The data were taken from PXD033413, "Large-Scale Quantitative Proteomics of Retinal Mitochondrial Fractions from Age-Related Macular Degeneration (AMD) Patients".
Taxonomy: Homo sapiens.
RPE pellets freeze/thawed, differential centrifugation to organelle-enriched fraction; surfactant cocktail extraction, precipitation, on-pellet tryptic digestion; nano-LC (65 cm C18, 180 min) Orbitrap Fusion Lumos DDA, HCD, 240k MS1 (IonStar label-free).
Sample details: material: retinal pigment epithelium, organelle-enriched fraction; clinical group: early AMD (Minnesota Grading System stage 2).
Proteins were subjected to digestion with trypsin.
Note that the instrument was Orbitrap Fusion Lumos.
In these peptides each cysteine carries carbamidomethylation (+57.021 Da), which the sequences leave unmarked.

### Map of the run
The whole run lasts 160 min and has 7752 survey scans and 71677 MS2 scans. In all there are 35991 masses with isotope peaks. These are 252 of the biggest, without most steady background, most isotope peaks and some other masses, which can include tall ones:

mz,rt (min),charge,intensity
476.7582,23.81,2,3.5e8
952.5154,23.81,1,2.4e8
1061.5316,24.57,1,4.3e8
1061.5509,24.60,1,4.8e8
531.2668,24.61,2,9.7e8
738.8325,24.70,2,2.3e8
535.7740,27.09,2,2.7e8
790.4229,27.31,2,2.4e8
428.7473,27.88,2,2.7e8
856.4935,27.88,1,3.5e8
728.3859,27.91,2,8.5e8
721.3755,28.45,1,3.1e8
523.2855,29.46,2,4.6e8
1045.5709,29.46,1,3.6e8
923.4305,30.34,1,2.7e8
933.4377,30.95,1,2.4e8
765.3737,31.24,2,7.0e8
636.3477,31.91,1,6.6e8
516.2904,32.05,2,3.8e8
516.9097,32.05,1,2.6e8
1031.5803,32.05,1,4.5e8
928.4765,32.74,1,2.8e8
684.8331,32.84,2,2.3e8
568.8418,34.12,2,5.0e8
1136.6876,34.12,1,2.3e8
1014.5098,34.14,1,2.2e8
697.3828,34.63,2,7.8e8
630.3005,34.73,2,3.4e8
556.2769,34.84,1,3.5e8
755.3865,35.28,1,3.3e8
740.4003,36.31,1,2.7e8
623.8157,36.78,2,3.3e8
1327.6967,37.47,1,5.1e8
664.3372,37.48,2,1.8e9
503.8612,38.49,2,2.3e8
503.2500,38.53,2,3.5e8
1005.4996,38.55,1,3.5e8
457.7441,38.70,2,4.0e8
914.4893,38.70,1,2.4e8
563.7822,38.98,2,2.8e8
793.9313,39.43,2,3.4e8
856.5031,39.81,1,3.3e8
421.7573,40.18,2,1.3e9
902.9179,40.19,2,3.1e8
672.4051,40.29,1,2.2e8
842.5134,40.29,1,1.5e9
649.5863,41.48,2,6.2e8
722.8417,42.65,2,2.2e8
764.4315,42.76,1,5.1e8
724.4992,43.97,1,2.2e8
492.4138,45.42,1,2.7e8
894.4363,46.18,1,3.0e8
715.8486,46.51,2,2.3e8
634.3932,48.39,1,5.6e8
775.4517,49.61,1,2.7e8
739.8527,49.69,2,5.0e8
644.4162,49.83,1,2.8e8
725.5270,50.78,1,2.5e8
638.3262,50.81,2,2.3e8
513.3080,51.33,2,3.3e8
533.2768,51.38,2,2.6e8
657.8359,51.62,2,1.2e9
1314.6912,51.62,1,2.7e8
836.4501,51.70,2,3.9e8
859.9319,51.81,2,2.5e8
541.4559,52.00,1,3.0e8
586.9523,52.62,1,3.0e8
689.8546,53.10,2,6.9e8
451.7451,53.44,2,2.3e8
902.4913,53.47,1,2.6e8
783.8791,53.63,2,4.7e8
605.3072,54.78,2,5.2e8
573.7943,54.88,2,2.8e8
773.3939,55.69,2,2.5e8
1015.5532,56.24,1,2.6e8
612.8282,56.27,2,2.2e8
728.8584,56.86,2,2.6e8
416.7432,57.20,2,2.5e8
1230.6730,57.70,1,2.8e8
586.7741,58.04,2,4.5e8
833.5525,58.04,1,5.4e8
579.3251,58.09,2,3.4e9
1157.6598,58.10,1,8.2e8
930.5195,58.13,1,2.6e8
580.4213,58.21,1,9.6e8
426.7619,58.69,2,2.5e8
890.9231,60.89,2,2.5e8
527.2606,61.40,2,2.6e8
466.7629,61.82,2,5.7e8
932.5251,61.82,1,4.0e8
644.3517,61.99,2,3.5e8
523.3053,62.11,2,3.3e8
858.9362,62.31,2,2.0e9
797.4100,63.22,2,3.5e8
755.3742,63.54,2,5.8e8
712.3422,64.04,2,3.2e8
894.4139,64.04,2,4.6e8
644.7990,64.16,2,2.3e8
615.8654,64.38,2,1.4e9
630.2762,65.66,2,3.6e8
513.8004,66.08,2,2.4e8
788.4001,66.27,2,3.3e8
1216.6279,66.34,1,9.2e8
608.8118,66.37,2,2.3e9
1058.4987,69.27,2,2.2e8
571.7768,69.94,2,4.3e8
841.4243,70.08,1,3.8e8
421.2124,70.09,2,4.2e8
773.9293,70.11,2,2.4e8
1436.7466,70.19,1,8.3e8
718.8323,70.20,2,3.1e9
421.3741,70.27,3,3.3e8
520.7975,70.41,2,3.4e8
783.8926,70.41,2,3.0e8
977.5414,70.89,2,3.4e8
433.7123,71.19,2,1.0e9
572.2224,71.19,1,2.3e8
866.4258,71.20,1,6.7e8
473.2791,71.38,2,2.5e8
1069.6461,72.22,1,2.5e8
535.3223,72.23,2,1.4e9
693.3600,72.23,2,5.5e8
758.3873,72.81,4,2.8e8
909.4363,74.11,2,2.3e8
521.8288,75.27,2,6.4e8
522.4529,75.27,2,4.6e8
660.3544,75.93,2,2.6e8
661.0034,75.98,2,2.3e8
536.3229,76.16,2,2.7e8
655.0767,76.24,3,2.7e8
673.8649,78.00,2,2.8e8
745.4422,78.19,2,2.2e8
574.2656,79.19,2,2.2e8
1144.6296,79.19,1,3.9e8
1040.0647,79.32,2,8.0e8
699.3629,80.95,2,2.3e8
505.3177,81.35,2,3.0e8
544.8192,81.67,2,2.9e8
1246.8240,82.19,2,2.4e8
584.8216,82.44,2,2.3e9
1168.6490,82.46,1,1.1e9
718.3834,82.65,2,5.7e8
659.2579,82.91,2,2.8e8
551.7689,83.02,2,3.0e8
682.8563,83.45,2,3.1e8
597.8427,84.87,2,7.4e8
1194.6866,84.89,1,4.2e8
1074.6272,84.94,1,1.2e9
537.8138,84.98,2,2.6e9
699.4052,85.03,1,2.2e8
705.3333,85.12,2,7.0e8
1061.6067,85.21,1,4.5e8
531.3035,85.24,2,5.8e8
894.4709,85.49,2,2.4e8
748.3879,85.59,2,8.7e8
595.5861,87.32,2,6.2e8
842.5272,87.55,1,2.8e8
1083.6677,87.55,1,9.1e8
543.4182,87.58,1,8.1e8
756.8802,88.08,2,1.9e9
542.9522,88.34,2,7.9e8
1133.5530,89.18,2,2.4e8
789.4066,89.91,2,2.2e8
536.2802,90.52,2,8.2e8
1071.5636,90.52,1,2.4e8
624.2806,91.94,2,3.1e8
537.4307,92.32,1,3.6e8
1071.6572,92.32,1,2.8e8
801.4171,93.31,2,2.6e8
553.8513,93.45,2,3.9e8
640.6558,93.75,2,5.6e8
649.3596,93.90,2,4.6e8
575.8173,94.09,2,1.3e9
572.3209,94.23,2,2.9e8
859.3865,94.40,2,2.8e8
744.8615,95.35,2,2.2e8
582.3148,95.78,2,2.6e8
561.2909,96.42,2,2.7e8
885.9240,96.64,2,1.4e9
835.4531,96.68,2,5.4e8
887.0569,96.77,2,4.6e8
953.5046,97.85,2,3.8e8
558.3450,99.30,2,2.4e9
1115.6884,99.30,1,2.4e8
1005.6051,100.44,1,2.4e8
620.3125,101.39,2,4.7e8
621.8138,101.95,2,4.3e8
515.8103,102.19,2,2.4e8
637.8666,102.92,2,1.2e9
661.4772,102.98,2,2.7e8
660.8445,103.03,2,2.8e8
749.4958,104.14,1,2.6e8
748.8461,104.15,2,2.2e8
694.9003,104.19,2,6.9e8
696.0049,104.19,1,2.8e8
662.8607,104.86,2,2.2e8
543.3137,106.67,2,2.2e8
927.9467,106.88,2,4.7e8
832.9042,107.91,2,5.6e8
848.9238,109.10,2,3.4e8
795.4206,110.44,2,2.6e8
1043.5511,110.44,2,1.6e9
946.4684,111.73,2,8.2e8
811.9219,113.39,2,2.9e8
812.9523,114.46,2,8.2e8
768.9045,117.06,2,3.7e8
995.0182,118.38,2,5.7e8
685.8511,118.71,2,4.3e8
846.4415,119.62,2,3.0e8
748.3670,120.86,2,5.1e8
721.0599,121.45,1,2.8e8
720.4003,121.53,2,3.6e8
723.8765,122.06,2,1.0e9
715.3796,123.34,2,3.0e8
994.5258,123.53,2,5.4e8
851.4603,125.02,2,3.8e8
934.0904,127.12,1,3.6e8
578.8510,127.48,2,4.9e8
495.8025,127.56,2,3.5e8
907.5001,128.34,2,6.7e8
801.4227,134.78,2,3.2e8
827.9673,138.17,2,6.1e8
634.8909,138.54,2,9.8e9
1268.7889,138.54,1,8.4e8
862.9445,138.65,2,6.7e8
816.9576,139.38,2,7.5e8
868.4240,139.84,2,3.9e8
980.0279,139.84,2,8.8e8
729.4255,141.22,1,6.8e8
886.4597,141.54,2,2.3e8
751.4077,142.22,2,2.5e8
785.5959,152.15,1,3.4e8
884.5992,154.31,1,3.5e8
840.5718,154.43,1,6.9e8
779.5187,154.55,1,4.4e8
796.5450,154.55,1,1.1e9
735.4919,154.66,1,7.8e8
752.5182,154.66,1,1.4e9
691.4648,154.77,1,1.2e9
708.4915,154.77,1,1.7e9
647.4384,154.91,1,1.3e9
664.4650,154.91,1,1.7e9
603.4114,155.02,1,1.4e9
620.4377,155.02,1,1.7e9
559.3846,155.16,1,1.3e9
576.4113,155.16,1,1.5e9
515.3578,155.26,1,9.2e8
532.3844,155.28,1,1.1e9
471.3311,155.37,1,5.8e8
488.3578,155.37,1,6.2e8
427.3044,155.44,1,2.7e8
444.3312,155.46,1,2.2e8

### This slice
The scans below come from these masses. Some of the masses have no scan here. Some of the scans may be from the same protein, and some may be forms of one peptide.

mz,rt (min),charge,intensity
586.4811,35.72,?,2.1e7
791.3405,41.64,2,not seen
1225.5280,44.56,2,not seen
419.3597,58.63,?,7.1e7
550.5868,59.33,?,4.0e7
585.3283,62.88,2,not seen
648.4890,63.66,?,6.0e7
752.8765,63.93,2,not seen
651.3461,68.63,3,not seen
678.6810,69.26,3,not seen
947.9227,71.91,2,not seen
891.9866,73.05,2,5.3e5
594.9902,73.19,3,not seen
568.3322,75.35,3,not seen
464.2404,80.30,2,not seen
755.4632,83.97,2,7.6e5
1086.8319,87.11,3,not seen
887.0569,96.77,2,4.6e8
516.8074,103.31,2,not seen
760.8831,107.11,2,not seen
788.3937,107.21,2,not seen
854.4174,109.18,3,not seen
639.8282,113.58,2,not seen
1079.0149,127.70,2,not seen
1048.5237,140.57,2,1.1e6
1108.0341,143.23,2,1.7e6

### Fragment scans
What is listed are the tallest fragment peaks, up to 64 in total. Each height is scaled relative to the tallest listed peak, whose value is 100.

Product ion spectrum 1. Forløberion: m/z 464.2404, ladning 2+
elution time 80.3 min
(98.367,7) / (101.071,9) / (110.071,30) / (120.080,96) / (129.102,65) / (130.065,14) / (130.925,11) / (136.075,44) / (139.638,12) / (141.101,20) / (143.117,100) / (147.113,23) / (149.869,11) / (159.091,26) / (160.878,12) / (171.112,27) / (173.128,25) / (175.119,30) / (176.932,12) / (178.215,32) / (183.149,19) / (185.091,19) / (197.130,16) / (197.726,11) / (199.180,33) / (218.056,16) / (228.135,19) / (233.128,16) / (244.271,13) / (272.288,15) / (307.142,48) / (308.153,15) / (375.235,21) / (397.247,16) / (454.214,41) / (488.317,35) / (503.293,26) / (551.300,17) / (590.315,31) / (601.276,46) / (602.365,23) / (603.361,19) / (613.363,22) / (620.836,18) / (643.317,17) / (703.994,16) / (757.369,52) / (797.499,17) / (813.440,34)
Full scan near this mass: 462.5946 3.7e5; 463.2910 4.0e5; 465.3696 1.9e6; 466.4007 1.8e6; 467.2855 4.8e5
Leading candidate: GLGVFFCK
Probability correct: 99%
Protein: Intermembrane lipid transfer protein VPS13D (VPS13D, Q5THJ4)
Identified fragments:
147.113  y1 +K
307.142  y2 +C
454.214  y3 +F
601.276  y4 +F
757.369  y6 +GV
171.112  b2 +GL
228.135  b3 +G
129.102  y1-H2O
143.117  a2
120.080  Imm-F

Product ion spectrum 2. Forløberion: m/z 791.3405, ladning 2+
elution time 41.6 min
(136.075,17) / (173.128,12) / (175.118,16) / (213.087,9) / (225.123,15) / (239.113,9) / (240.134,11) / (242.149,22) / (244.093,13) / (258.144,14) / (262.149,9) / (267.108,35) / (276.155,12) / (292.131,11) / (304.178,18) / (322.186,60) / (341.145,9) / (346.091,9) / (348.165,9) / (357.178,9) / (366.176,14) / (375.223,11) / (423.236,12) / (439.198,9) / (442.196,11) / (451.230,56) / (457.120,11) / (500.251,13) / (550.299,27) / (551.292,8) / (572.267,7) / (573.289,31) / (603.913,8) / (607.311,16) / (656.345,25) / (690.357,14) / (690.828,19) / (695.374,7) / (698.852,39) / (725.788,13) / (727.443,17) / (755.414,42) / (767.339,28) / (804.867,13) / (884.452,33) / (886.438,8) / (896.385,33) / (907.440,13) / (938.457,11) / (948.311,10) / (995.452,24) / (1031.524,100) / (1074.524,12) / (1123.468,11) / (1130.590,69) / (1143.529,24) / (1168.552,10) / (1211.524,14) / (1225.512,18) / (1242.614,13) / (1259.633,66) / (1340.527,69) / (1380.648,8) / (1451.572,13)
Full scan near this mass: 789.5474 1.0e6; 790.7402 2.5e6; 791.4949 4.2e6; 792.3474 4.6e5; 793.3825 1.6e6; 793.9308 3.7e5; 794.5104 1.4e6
Leading candidate: IQDDDVECTMVEK
Probability correct: 99%
Protein: Protein kinase C beta type (PRKCB, P05771) (or a close relative)
Identified fragments:
276.155  y2 +EK
375.223  y3 +V
607.311  y5 +TM
767.339  y6 +C
896.385  y7 +E
995.452  y8 +V
1225.512  y10 +DD
1340.527  y11 +D
242.149  b2 +IQ
357.178  b3 +D
258.144  y2-H2O
1451.572  y12-NH3
725.788  y12-H2O++
225.123  b2-NH3

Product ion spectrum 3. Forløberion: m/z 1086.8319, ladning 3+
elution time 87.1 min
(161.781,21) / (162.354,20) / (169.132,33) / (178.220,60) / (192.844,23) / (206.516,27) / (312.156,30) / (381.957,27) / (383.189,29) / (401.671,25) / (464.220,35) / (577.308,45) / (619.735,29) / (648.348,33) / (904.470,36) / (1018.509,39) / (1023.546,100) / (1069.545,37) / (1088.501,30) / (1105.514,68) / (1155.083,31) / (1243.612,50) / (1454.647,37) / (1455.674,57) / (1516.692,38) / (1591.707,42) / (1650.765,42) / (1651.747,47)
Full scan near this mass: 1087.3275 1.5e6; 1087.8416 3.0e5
Leading candidate: EEGNPVASLGHSEAETPVDAYSNGQAALMGEK
Probability correct: 90%
Protein: Sodium/myo-inositol cotransporter (SLC5A3, P53794)
Identified fragments:
464.220  y4
577.308  y5 +L
648.348  y6 +A
904.470  y9 +GQA
1018.509  y10 +N
1105.514  y11 +S
1454.647  y14 +DAY
1650.765  y16 +PV
1088.501  y11-NH3
1591.707  b16-NH3
312.156  int PVD

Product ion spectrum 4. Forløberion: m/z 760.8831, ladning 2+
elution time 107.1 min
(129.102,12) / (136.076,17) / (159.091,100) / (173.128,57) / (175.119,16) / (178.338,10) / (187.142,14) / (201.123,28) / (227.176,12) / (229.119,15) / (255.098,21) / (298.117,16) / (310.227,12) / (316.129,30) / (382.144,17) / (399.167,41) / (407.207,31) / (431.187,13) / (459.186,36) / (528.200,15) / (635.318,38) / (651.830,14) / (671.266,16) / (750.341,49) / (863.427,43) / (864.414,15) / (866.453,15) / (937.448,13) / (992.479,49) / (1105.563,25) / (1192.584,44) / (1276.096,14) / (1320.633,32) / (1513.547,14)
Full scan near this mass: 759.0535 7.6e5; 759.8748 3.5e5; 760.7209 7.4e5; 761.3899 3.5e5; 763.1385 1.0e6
Leading candidate: TVQSLEIDLD[Methyl]SMR
Probability correct: 40%
Alternatives: TVQSLEIDLDSMR[Methyl] 25%
Protein: Keratin, type I cytoskeletal 18 (KRT18, P05783) (or a close relative), if the peptide is right
Identified fragments, taking the likeliest candidate:
175.119  y1 +R
635.318  y5
750.341  y6 +D
863.427  y7 +I
992.479  y8 +E
1105.563  y9 +L
1192.584  y10 +S
1320.633  y11 +Q
201.123  b2 +TV
173.128  a2
229.119  int ID

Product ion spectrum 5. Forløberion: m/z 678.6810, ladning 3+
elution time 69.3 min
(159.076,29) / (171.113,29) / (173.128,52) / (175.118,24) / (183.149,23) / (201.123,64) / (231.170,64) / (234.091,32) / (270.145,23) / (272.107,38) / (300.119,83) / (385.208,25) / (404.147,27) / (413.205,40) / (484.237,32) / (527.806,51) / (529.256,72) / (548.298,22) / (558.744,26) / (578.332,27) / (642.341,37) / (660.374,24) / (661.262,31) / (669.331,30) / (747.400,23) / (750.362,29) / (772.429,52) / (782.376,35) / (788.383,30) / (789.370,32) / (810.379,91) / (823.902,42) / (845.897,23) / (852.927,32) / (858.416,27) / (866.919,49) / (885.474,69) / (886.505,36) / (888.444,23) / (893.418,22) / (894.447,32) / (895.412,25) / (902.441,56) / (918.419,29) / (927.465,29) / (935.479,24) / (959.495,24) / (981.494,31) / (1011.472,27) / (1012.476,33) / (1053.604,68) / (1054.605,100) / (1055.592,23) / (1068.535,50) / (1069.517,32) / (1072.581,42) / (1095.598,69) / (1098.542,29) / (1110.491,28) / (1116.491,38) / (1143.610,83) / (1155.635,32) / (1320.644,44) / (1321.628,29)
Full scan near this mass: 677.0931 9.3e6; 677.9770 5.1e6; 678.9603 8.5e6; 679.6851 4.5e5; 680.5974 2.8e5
Leading candidate: ASMENQPHSKPLPSDIAVI
Probability correct: 90%
Protein: Fatty acid CoA ligase Acsl3 (ACSL3, O95573)
Identified fragments:
231.170  y2 +VI
159.076  b2 +AS
661.262  b6
1110.491  b10
1320.644  b12 +PL
810.379  b15++ +PSD
866.919  b16++ +I
902.441  b17++ +A
272.107  b3-H2O
858.416  b16-NH3++

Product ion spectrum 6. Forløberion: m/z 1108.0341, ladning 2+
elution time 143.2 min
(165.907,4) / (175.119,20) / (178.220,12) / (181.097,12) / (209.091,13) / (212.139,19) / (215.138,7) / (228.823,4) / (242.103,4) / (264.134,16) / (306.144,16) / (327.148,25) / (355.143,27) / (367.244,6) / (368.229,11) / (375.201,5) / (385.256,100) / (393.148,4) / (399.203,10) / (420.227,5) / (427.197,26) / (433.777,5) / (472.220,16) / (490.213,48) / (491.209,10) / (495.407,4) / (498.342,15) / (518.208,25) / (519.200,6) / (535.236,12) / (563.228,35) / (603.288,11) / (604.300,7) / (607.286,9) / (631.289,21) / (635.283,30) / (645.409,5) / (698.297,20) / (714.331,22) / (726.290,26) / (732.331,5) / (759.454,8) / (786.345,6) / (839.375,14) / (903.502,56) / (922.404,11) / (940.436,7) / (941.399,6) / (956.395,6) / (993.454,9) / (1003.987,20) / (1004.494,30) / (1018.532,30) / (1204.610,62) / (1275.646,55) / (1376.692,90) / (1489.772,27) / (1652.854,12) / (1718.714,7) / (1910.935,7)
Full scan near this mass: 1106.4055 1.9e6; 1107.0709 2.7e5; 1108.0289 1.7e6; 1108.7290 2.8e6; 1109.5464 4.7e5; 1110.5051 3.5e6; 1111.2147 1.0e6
Leading candidate: [Gln->pyro-Glu]-QPPPCYLTAWDGSNFLPLR
Probability correct: 99%
Protein: Guanine nucleotide-exchange factor SEC12 (PREB, Q9HCU5)
Identified fragments:
175.119  y1 +R
385.256  y3 +PL
498.342  y4 +L
645.409  y5 +F
759.454  y6 +N
903.502  y8 +GS
1018.532  y9 +D
1204.610  y10 +W
1275.646  y11 +A
1376.692  y12 +T
1489.772  y13 +L
1652.854  y14 +Y
1003.987  y17++ +PPC
209.091  b2 +[Gln->pyro-Glu]-QP
306.144  b3 +P
563.228  b5 +PC
726.290  b6 +Y
839.375  b7 +L
367.244  y3-H2O
368.229  y3-NH3
922.404  b8-H2O
993.454  b9-H2O
181.097  a2
535.236  a5
698.297  a6
215.138  int LT
355.143  int PPC
375.201  int NFL
518.208  int PPCY
631.289  int PPCYL
635.283  int PCYLT
1004.494  y17++ iso1

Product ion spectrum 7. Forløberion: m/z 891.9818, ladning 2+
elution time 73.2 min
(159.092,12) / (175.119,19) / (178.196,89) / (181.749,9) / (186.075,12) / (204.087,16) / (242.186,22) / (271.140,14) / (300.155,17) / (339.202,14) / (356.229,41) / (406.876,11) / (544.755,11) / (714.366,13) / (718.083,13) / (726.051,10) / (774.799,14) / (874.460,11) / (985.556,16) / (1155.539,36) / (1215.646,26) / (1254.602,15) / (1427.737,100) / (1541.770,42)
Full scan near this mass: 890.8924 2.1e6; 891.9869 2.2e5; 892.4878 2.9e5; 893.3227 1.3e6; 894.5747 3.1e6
Leading candidate: LKNPDTEQELEVLVR
Probability correct: 90%
Protein: Intermembrane lipid transfer protein VPS13D (VPS13D, Q5THJ4)
Identified fragments:
175.119  y1 +R
985.556  y8
1215.646  y10 +TE
1427.737  y12 +PD
714.366  y12++
1541.770  y13 +N
242.186  b2 +LK
356.229  b3 +N
339.202  b3-NH3

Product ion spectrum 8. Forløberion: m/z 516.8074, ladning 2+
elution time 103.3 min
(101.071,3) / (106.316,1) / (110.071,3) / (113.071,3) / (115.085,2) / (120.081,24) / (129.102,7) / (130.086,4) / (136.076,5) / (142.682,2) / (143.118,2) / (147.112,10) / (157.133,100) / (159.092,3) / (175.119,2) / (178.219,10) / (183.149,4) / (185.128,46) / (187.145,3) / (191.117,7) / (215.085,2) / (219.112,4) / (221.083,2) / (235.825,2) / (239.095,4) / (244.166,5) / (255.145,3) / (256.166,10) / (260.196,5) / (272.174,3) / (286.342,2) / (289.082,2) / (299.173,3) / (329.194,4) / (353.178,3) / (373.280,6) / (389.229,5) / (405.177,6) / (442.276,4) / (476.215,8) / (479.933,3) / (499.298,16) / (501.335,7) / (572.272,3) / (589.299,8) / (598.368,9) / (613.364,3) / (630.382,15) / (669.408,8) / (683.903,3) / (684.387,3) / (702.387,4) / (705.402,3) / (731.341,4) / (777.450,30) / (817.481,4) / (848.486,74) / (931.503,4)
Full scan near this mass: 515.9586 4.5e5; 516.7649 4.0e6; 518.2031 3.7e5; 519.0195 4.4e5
Leading candidate: ALAFEQLLK
Probability correct: 98%
Protein: Thyroid receptor-interacting protein 11 (TRIP11, Q15643) (or a close relative)
Identified fragments:
147.112  y1 +K
260.196  y2 +L
373.280  y3 +L
501.335  y4 +Q
630.382  y5 +E
777.450  y6 +F
389.229  y6++
848.486  y7 +A
185.128  b2 +AL
256.166  b3 +A
129.102  y1-H2O
130.086  y1-NH3
157.133  a2
191.117  int AF-CO
219.112  int AF
405.177  int FEQ
476.215  int AFEQ
101.071  Imm-Q
120.081  Imm-F

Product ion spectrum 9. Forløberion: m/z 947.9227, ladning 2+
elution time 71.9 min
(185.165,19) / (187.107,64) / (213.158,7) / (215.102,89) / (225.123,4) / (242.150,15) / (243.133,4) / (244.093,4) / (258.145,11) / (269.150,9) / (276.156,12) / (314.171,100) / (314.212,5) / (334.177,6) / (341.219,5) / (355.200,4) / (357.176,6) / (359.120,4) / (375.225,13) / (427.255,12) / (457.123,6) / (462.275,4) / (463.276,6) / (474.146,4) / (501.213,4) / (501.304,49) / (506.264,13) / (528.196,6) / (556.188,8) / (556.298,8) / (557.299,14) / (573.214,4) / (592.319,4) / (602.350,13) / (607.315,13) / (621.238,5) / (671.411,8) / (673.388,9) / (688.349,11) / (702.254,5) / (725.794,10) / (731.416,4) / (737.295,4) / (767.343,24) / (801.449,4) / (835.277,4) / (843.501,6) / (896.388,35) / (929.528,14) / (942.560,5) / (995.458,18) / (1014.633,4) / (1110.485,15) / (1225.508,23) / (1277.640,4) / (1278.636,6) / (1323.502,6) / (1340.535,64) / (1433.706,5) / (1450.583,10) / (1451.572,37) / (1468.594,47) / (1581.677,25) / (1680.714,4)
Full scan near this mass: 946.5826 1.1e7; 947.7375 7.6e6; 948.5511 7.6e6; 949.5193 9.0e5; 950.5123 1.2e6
Compared with scan 2, the neutral mass is about 313.16 Da heavier. Recurring here: that scan's y2, y3, y5, y6, y7, y8, y10 and y11.
Leading candidate: DVVIQDDDVECTMVEK
Probability correct: 99%
Protein: Protein kinase C beta type (PRKCB, P05771) (or a close relative)
Identified fragments:
276.156  y2 +EK
375.225  y3 +V
506.264  y4 +M
607.315  y5 +T
767.343  y6 +C
896.388  y7 +E
995.458  y8 +V
1110.485  y9 +D
1225.508  y10 +D
1340.535  y11 +D
1468.594  y12 +Q
1581.677  y13 +I
215.102  b2 +DV
314.171  b3 +V
427.255  b4 +I
258.145  y2-H2O
1323.502  y11-NH3
1450.583  y12-H2O
1451.572  y12-NH3
725.794  y12-H2O++
187.107  a2
185.165  int VI-CO
213.158  int VI
242.150  int IQ
244.093  int QD
341.219  int VIQ
357.176  int IQD
359.120  int QDD
474.146  int QDDD

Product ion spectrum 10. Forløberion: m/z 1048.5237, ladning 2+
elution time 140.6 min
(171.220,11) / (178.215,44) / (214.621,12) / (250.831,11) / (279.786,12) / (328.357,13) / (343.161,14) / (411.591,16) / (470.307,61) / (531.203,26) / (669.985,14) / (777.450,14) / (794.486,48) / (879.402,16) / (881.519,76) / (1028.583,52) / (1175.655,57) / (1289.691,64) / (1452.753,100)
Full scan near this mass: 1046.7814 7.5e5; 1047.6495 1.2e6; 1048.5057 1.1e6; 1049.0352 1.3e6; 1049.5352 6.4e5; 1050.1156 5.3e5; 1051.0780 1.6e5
Leading candidate: ATENDIYNFFSPLNPVRV
Probability correct: 90%
Protein: Heterogeneous nuclear ribonucleoprotein H (HNRNPH1, P31943) (or a close relative)
Identified fragments:
470.307  y4
794.486  y7 +PLN
881.519  y8 +S
1028.583  y9 +F
1175.655  y10 +F
1289.691  y11 +N
1452.753  y12 +Y
531.203  b5
343.161  int NDI

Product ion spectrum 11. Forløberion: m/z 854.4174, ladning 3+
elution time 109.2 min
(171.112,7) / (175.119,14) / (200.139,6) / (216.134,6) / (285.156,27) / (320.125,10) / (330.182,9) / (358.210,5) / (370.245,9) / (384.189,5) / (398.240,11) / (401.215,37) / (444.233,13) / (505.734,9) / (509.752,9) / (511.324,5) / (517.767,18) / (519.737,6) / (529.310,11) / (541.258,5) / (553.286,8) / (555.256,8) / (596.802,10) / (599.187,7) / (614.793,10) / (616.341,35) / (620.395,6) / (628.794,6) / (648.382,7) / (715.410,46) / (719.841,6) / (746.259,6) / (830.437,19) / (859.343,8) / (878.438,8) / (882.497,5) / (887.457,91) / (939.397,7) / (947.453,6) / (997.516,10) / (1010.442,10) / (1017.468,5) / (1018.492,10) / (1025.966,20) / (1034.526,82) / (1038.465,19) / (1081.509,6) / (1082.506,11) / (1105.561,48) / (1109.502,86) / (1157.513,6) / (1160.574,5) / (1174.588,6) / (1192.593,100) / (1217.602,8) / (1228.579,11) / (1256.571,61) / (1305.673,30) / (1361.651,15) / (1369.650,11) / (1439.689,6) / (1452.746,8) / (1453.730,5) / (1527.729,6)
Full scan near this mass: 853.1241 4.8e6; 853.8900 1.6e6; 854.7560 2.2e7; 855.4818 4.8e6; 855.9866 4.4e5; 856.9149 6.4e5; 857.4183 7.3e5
Leading candidate: VANILHDDCAFLSAFGDVSKPER
Probability correct: 99%
Protein: Endoplasmic reticulum resident protein 44 (ERP44, Q9BS26)
Identified fragments:
175.119  y1 +R
401.215  y3 +PE
529.310  y4 +K
616.341  y5 +S
715.410  y6 +V
358.210  y6++
830.437  y7 +D
887.457  y8 +G
444.233  y8++
1034.526  y9 +F
517.767  y9++
1105.561  y10 +A
553.286  y10++
1192.593  y11 +S
596.802  y11++
1305.673  y12 +L
1452.746  y13 +F
1025.966  y18++
1082.506  y19++ +L
171.112  b2 +VA
285.156  b3 +N
398.240  b4 +I
511.324  b5 +L
648.382  b6 +H
878.438  b8 +DD
1038.465  b9 +C
519.737  b9++
1109.502  b10 +A
555.256  b10++
1256.571  b11 +F
628.794  b11++
1369.650  b12 +L
1527.729  b14 +SA
384.189  y3-NH3
1174.588  y11-H2O
719.841  b13-H2O++
370.245  a4
1081.509  a10
1228.579  a11
216.134  int SK
320.125  int FGD

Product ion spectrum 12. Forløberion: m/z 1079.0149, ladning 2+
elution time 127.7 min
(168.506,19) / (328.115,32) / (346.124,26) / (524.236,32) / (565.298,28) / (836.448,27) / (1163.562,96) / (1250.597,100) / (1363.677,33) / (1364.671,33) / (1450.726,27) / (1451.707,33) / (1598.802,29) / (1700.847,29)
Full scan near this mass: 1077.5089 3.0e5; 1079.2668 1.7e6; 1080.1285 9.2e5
Leading candidate: ESELTFSLSPDDLGTSSIMK
Probability correct: 90%
Protein: Intermembrane lipid transfer protein VPS13D (VPS13D, Q5THJ4)
Identified fragments:
565.298  y5
836.448  y8 +LGT
1163.562  y11 +PDD
1250.597  y12 +S
1363.677  y13 +L
1450.726  y14 +S
346.124  b3 +ESE
328.115  b3-H2O
1364.671  y13 iso1

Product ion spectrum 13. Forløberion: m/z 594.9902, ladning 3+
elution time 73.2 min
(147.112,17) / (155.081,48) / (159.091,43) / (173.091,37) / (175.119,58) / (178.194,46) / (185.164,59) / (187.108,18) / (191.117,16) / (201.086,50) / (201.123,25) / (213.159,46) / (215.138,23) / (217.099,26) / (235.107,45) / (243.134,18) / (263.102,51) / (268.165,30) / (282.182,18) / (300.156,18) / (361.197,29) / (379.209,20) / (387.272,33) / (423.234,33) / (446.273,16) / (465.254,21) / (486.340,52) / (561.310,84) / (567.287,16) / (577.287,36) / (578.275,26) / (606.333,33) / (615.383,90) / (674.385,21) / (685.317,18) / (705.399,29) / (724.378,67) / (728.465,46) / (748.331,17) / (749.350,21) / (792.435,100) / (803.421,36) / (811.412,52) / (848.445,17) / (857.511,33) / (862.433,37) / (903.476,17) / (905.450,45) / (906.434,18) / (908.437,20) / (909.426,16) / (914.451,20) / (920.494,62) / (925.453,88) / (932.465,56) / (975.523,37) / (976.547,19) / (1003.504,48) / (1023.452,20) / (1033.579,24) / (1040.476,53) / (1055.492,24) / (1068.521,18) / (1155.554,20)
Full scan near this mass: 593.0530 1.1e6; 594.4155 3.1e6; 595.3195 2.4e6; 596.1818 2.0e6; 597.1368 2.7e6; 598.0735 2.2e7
Leading candidate: LKNPDTEQELEVLVR
Probability correct: 90%
Protein: Intermembrane lipid transfer protein VPS13D (VPS13D, Q5THJ4)
Identified fragments:
175.119  y1 +R
387.272  y3 +LV
486.340  y4 +V
615.383  y5 +E
728.465  y6 +L
857.511  y7 +E
1055.492  b9
908.437  b8-H2O
909.426  b8-NH3
Probably mixed in: GPLQSVQVFGR, charge 2, m/z 594.33; its peaks: b2 155.081, b3 268.165, y3 379.209, y5 606.333, y6 705.399, y7 792.435, y8 920.494, y9 1033.579

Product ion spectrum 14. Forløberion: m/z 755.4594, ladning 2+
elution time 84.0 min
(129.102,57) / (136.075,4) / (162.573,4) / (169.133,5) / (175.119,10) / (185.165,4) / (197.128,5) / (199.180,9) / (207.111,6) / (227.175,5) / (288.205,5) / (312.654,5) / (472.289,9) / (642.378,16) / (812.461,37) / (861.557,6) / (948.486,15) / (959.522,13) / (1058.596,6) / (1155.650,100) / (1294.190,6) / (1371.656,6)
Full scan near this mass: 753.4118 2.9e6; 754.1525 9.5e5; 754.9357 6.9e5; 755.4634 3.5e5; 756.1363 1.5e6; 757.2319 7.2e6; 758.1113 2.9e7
Leading candidate: LLKPVFPGSVPSIR
Probability correct: 99%
Protein: UDP-glucose:glycoprotein glucosyltransferase 2 (UGGT2, Q9NYU1)
Identified fragments:
175.119  y1 +R
288.205  y2 +I
472.289  y4 +PS
812.461  y8
959.522  y9 +F
1058.596  y10 +V
1155.650  y11 +P
642.378  y12++ +K
227.175  b2 +LL
199.180  a2
169.133  int PV-CO
197.128  int PV

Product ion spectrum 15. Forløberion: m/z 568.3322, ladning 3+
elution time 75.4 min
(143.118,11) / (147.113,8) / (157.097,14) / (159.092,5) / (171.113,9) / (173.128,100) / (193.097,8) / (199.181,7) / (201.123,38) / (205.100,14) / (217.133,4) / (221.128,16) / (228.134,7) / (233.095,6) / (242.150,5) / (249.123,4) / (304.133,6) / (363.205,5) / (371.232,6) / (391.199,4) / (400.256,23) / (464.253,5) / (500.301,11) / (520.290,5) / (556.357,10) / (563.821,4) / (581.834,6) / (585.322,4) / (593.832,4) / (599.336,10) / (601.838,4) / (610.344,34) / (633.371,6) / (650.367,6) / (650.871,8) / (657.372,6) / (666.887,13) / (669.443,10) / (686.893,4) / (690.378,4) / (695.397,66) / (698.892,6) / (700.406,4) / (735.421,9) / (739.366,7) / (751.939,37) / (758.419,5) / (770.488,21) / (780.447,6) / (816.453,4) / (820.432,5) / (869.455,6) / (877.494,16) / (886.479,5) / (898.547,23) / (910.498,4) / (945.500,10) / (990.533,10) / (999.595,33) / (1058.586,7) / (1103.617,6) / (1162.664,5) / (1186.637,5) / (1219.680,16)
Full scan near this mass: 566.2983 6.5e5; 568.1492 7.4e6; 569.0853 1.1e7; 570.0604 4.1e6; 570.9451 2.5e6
Leading candidate: SLIGLGYTQTLRPGVK
Probability correct: 99%
Protein: Non-selective voltage-gated ion channel VDAC3 (VDAC3, Q9Y277)
Identified fragments:
147.113  y1 +K
400.256  y4 +PGV
556.357  y5 +R
669.443  y6 +L
770.488  y7 +T
898.547  y8 +Q
999.595  y9 +T
500.301  y9++
1162.664  y10 +Y
581.834  y10++
1219.680  y11 +G
610.344  y11++
666.887  y12++ +L
695.397  y13++ +G
751.939  y14++ +I
201.123  b2 +SL
371.232  b4 +IG
173.128  a2
143.118  int IG-CO
157.097  int GV
171.113  int IG
228.134  int GLG
391.199  int GLGY

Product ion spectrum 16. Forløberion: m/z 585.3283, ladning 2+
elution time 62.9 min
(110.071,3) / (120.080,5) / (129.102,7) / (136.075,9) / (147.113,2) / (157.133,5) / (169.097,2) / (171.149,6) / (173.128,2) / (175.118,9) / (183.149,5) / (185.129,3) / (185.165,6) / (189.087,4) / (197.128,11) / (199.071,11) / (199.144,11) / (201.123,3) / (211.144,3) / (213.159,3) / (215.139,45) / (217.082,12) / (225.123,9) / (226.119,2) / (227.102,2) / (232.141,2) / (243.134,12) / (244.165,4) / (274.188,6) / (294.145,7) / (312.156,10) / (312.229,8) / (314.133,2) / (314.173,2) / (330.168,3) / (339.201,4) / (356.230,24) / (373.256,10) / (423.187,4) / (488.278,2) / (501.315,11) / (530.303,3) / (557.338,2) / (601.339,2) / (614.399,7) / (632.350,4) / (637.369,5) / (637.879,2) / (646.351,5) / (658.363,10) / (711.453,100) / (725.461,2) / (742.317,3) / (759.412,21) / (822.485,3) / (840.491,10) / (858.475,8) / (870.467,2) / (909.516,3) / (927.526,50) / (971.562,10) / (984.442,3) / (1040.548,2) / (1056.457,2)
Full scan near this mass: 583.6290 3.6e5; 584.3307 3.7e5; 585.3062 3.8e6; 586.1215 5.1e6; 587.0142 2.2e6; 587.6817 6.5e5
Leading candidate: ELSEPLQVVR
Probability correct: 99%
Protein: Transmembrane prolyl 4-hydroxylase (P4HTM, Q9NXG6)
Identified fragments:
175.118  y1 +R
274.188  y2 +V
373.256  y3 +V
501.315  y4 +Q
614.399  y5 +L
711.453  y6 +P
356.230  y6++
840.491  y7 +E
927.526  y8 +S
243.134  b2 +EL
330.168  b3 +S
822.485  y7-H2O
909.516  y8-H2O
225.123  b2-H2O
312.156  b3-H2O
215.139  a2
171.149  int VV-CO
173.128  int LS-CO
183.149  int PL-CO
189.087  int SE-CO
199.071  int SE-H2O
199.144  int VV
201.123  int LS
211.144  int PL
217.082  int SE
227.102  int EP
314.133  int SEP
339.201  int PLQ

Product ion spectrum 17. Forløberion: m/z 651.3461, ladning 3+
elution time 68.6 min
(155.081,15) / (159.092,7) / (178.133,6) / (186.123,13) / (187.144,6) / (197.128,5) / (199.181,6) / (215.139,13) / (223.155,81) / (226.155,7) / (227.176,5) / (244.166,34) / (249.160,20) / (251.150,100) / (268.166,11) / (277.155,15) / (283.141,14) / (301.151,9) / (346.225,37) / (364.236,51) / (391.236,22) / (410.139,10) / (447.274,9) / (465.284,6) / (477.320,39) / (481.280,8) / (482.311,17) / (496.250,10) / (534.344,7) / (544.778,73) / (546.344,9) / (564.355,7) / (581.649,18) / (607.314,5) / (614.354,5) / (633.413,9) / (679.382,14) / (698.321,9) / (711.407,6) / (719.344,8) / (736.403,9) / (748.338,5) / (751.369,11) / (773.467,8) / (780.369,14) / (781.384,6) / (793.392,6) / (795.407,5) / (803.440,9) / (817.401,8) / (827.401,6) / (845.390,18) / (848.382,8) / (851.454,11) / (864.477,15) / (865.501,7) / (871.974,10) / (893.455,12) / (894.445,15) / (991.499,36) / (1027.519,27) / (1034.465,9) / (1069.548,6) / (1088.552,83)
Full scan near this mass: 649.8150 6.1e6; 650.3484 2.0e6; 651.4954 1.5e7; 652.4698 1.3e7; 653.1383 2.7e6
Leading candidate: HIITVDGKPPTWSEFPK
Probability correct: 99%
Protein: Fatty acid CoA ligase Acsl3 (ACSL3, O95573)
Identified fragments:
244.166  y2 +PK
391.236  y3 +F
607.314  y5 +SE
793.392  y6 +W
894.445  y7 +T
991.499  y8 +P
496.250  y8++
1088.552  y9 +P
544.778  y9++
851.454  y15++
251.150  b2 +HI
364.236  b3 +I
465.284  b4 +T
564.355  b5 +V
679.382  b6 +D
736.403  b7 +G
481.280  b9++ +KP
226.155  y2-H2O
346.225  b3-H2O
447.274  b4-H2O
546.344  b5-H2O
223.155  a2
186.123  int GK
187.144  int IT-CO
197.128  int IT-H2O
199.181  int II-CO
215.139  int IT
227.176  int II
301.151  int DGK
698.321  int PPTWSE
748.338  int PTWSEF
159.092  Imm-W

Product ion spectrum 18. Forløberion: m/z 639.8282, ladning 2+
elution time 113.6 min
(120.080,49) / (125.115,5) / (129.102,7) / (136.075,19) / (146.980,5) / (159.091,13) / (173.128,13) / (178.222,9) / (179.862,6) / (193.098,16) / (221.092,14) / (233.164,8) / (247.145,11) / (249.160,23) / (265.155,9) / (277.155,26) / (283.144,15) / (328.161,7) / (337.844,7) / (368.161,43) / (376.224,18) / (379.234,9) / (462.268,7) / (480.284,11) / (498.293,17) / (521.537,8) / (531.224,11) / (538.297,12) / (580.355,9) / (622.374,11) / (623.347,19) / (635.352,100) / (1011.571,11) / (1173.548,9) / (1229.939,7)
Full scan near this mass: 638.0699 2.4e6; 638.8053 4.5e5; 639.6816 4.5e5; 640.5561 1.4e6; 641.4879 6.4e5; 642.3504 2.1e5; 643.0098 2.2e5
Leading candidate: GYFYIPPLATH
Probability correct: 99%
Protein: Membrane cofactor protein (CD46, P15529)
Identified fragments:
328.161  y3 +ATH
538.297  y5 +PL
635.352  y6 +P
221.092  b2 +GY
368.161  b3 +F
531.224  b4 +Y
193.098  a2
249.160  int YI-CO
277.155  int YI
379.234  int PPLA
480.284  int PPLAT
120.080  Imm-F
136.075  Imm-Y

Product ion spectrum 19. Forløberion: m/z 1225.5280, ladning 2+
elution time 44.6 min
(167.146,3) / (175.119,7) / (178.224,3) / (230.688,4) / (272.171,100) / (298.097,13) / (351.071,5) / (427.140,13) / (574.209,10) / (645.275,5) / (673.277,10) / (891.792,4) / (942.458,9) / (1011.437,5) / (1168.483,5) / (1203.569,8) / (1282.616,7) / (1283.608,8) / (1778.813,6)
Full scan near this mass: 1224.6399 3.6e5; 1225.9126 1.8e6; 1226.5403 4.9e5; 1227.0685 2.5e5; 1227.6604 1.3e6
Leading candidate: CHEFVTFSCPGADKGPASDDPR
Probability correct: 90%
Protein: Protein kinase C beta type (PRKCB, P05771)
Identified fragments:
175.119  y1 +R
272.171  y2 +P
942.458  y9
1282.616  y13
298.097  b2 +CH
427.140  b3 +E
574.209  b4 +F
673.277  b5 +V

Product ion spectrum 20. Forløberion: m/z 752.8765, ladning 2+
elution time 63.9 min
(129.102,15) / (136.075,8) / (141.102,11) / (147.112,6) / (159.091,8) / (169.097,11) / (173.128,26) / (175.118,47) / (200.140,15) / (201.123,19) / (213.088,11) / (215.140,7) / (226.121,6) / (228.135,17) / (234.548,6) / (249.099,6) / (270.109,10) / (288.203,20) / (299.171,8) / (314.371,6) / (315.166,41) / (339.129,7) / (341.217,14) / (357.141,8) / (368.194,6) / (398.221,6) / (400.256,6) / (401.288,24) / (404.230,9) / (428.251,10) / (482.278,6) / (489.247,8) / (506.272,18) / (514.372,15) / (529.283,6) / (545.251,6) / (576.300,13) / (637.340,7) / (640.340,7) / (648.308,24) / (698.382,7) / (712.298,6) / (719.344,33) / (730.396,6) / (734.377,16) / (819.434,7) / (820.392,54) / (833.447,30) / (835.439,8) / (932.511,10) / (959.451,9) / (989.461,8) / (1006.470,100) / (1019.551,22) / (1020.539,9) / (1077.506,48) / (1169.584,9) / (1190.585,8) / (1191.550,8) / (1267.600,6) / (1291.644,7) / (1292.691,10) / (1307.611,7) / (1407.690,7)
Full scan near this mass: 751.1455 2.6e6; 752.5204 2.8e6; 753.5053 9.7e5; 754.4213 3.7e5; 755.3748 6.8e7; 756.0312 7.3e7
Leading candidate: SINLAWTAGSNNTR
Probability correct: 99%
Protein: Non-selective voltage-gated ion channel VDAC3 (VDAC3, Q9Y277)
Identified fragments:
175.118  y1 +R
648.308  y6
719.344  y7 +A
820.392  y8 +T
1006.470  y9 +W
1077.506  y10 +A
1190.585  y11 +L
201.123  b2 +SI
315.166  b3 +N
428.251  b4 +L
173.128  a2
400.256  a4
200.140  int IN-CO
228.135  int IN
299.171  int NLA
341.217  int INL
159.091  Imm-W

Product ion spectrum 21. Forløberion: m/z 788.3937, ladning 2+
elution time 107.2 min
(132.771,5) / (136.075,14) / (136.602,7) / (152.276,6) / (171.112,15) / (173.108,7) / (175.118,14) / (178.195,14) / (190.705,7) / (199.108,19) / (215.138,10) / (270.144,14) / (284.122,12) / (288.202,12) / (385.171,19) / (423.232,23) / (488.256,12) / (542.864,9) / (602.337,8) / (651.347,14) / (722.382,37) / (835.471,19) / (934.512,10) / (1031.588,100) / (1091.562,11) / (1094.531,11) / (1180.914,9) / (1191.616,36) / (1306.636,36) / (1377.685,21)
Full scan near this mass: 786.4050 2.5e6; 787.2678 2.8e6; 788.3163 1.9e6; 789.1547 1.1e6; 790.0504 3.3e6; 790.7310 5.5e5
Leading candidate: TPADCPVIAID[Methyl]SFR
Probability correct: 40%
Alternatives: TPADCPVIAIDSFR[Methyl] 25%
Protein: Endoplasmic reticulum resident protein 44 (ERP44, Q9BS26), if the peptide is right
Identified fragments, taking the likeliest candidate:
175.118  y1 +R
651.347  y5
722.382  y6 +A
835.471  y7 +I
1031.588  y9 +PV
1191.616  y10 +C
1306.636  y11 +D
1377.685  y12 +A
199.108  b2 +TP
270.144  b3 +A
385.171  b4 +D
171.112  a2
284.122  int PAD

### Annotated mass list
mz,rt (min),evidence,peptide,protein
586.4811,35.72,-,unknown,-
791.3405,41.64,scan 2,IQDDDVECTMVEK,PRKCB (or a close relative)
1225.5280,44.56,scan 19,CHEFVTFSCPGADKGPASDDPR,PRKCB
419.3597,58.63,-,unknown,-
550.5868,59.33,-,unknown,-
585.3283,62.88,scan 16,ELSEPLQVVR,P4HTM
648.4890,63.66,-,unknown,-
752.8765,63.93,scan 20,SINLAWTAGSNNTR,VDAC3
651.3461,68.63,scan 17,HIITVDGKPPTWSEFPK,ACSL3
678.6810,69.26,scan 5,ASMENQPHSKPLPSDIAVI,ACSL3
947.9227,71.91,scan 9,DVVIQDDDVECTMVEK,PRKCB (or a close relative)
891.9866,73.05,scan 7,LKNPDTEQELEVLVR,VPS13D
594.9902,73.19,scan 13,LKNPDTEQELEVLVR,VPS13D
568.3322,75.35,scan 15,SLIGLGYTQTLRPGVK,VDAC3
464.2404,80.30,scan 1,GLGVFFCK,VPS13D
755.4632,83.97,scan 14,LLKPVFPGSVPSIR,UGGT2
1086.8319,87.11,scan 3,EEGNPVASLGHSEAETPVDAYSNGQAALMGEK,SLC5A3
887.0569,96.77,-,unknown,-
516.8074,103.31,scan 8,ALAFEQLLK,TRIP11 (or a close relative)
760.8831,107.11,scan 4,TVQSLEIDLD[Methyl]SMR (only a guess),"KRT18 (or a close relative), if the peptide is right"
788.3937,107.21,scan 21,TPADCPVIAID[Methyl]SFR (only a guess),"ERP44, if the peptide is right"
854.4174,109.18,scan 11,VANILHDDCAFLSAFGDVSKPER,ERP44
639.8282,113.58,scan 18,GYFYIPPLATH,CD46
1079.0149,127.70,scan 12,ESELTFSLSPDDLGTSSIMK,VPS13D
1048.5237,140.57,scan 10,ATENDIYNFFSPLNPVRV,HNRNPH1 (or a close relative)
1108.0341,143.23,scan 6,[Gln->pyro-Glu]-QPPPCYLTAWDGSNFLPLR,PREB

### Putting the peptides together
- Scans 1, 7, 12 and 13: 3 peptides of Intermembrane lipid transfer protein VPS13D (VPS13D, Q5THJ4). These scans cover residues 1505-1524, 3104-3111 and 3818-3832 of its 4388 residues.
- Scans 2, 9 and 19: 3 peptides of Protein kinase C beta type (PRKCB, P05771). These scans cover residues 78-99 and 376-391 of its 671 residues. 2 of the peptides could also come from a close relative.
- Scans 5 and 17: 2 peptides of Fatty acid CoA ligase Acsl3 (ACSL3, O95573). These scans cover residues 233-249 and 266-284 of its 720 residues.
- Scans 15 and 20: 2 peptides of Non-selective voltage-gated ion channel VDAC3 (VDAC3, Q9Y277). These scans cover residues 205-218 and 241-256 of its 283 residues.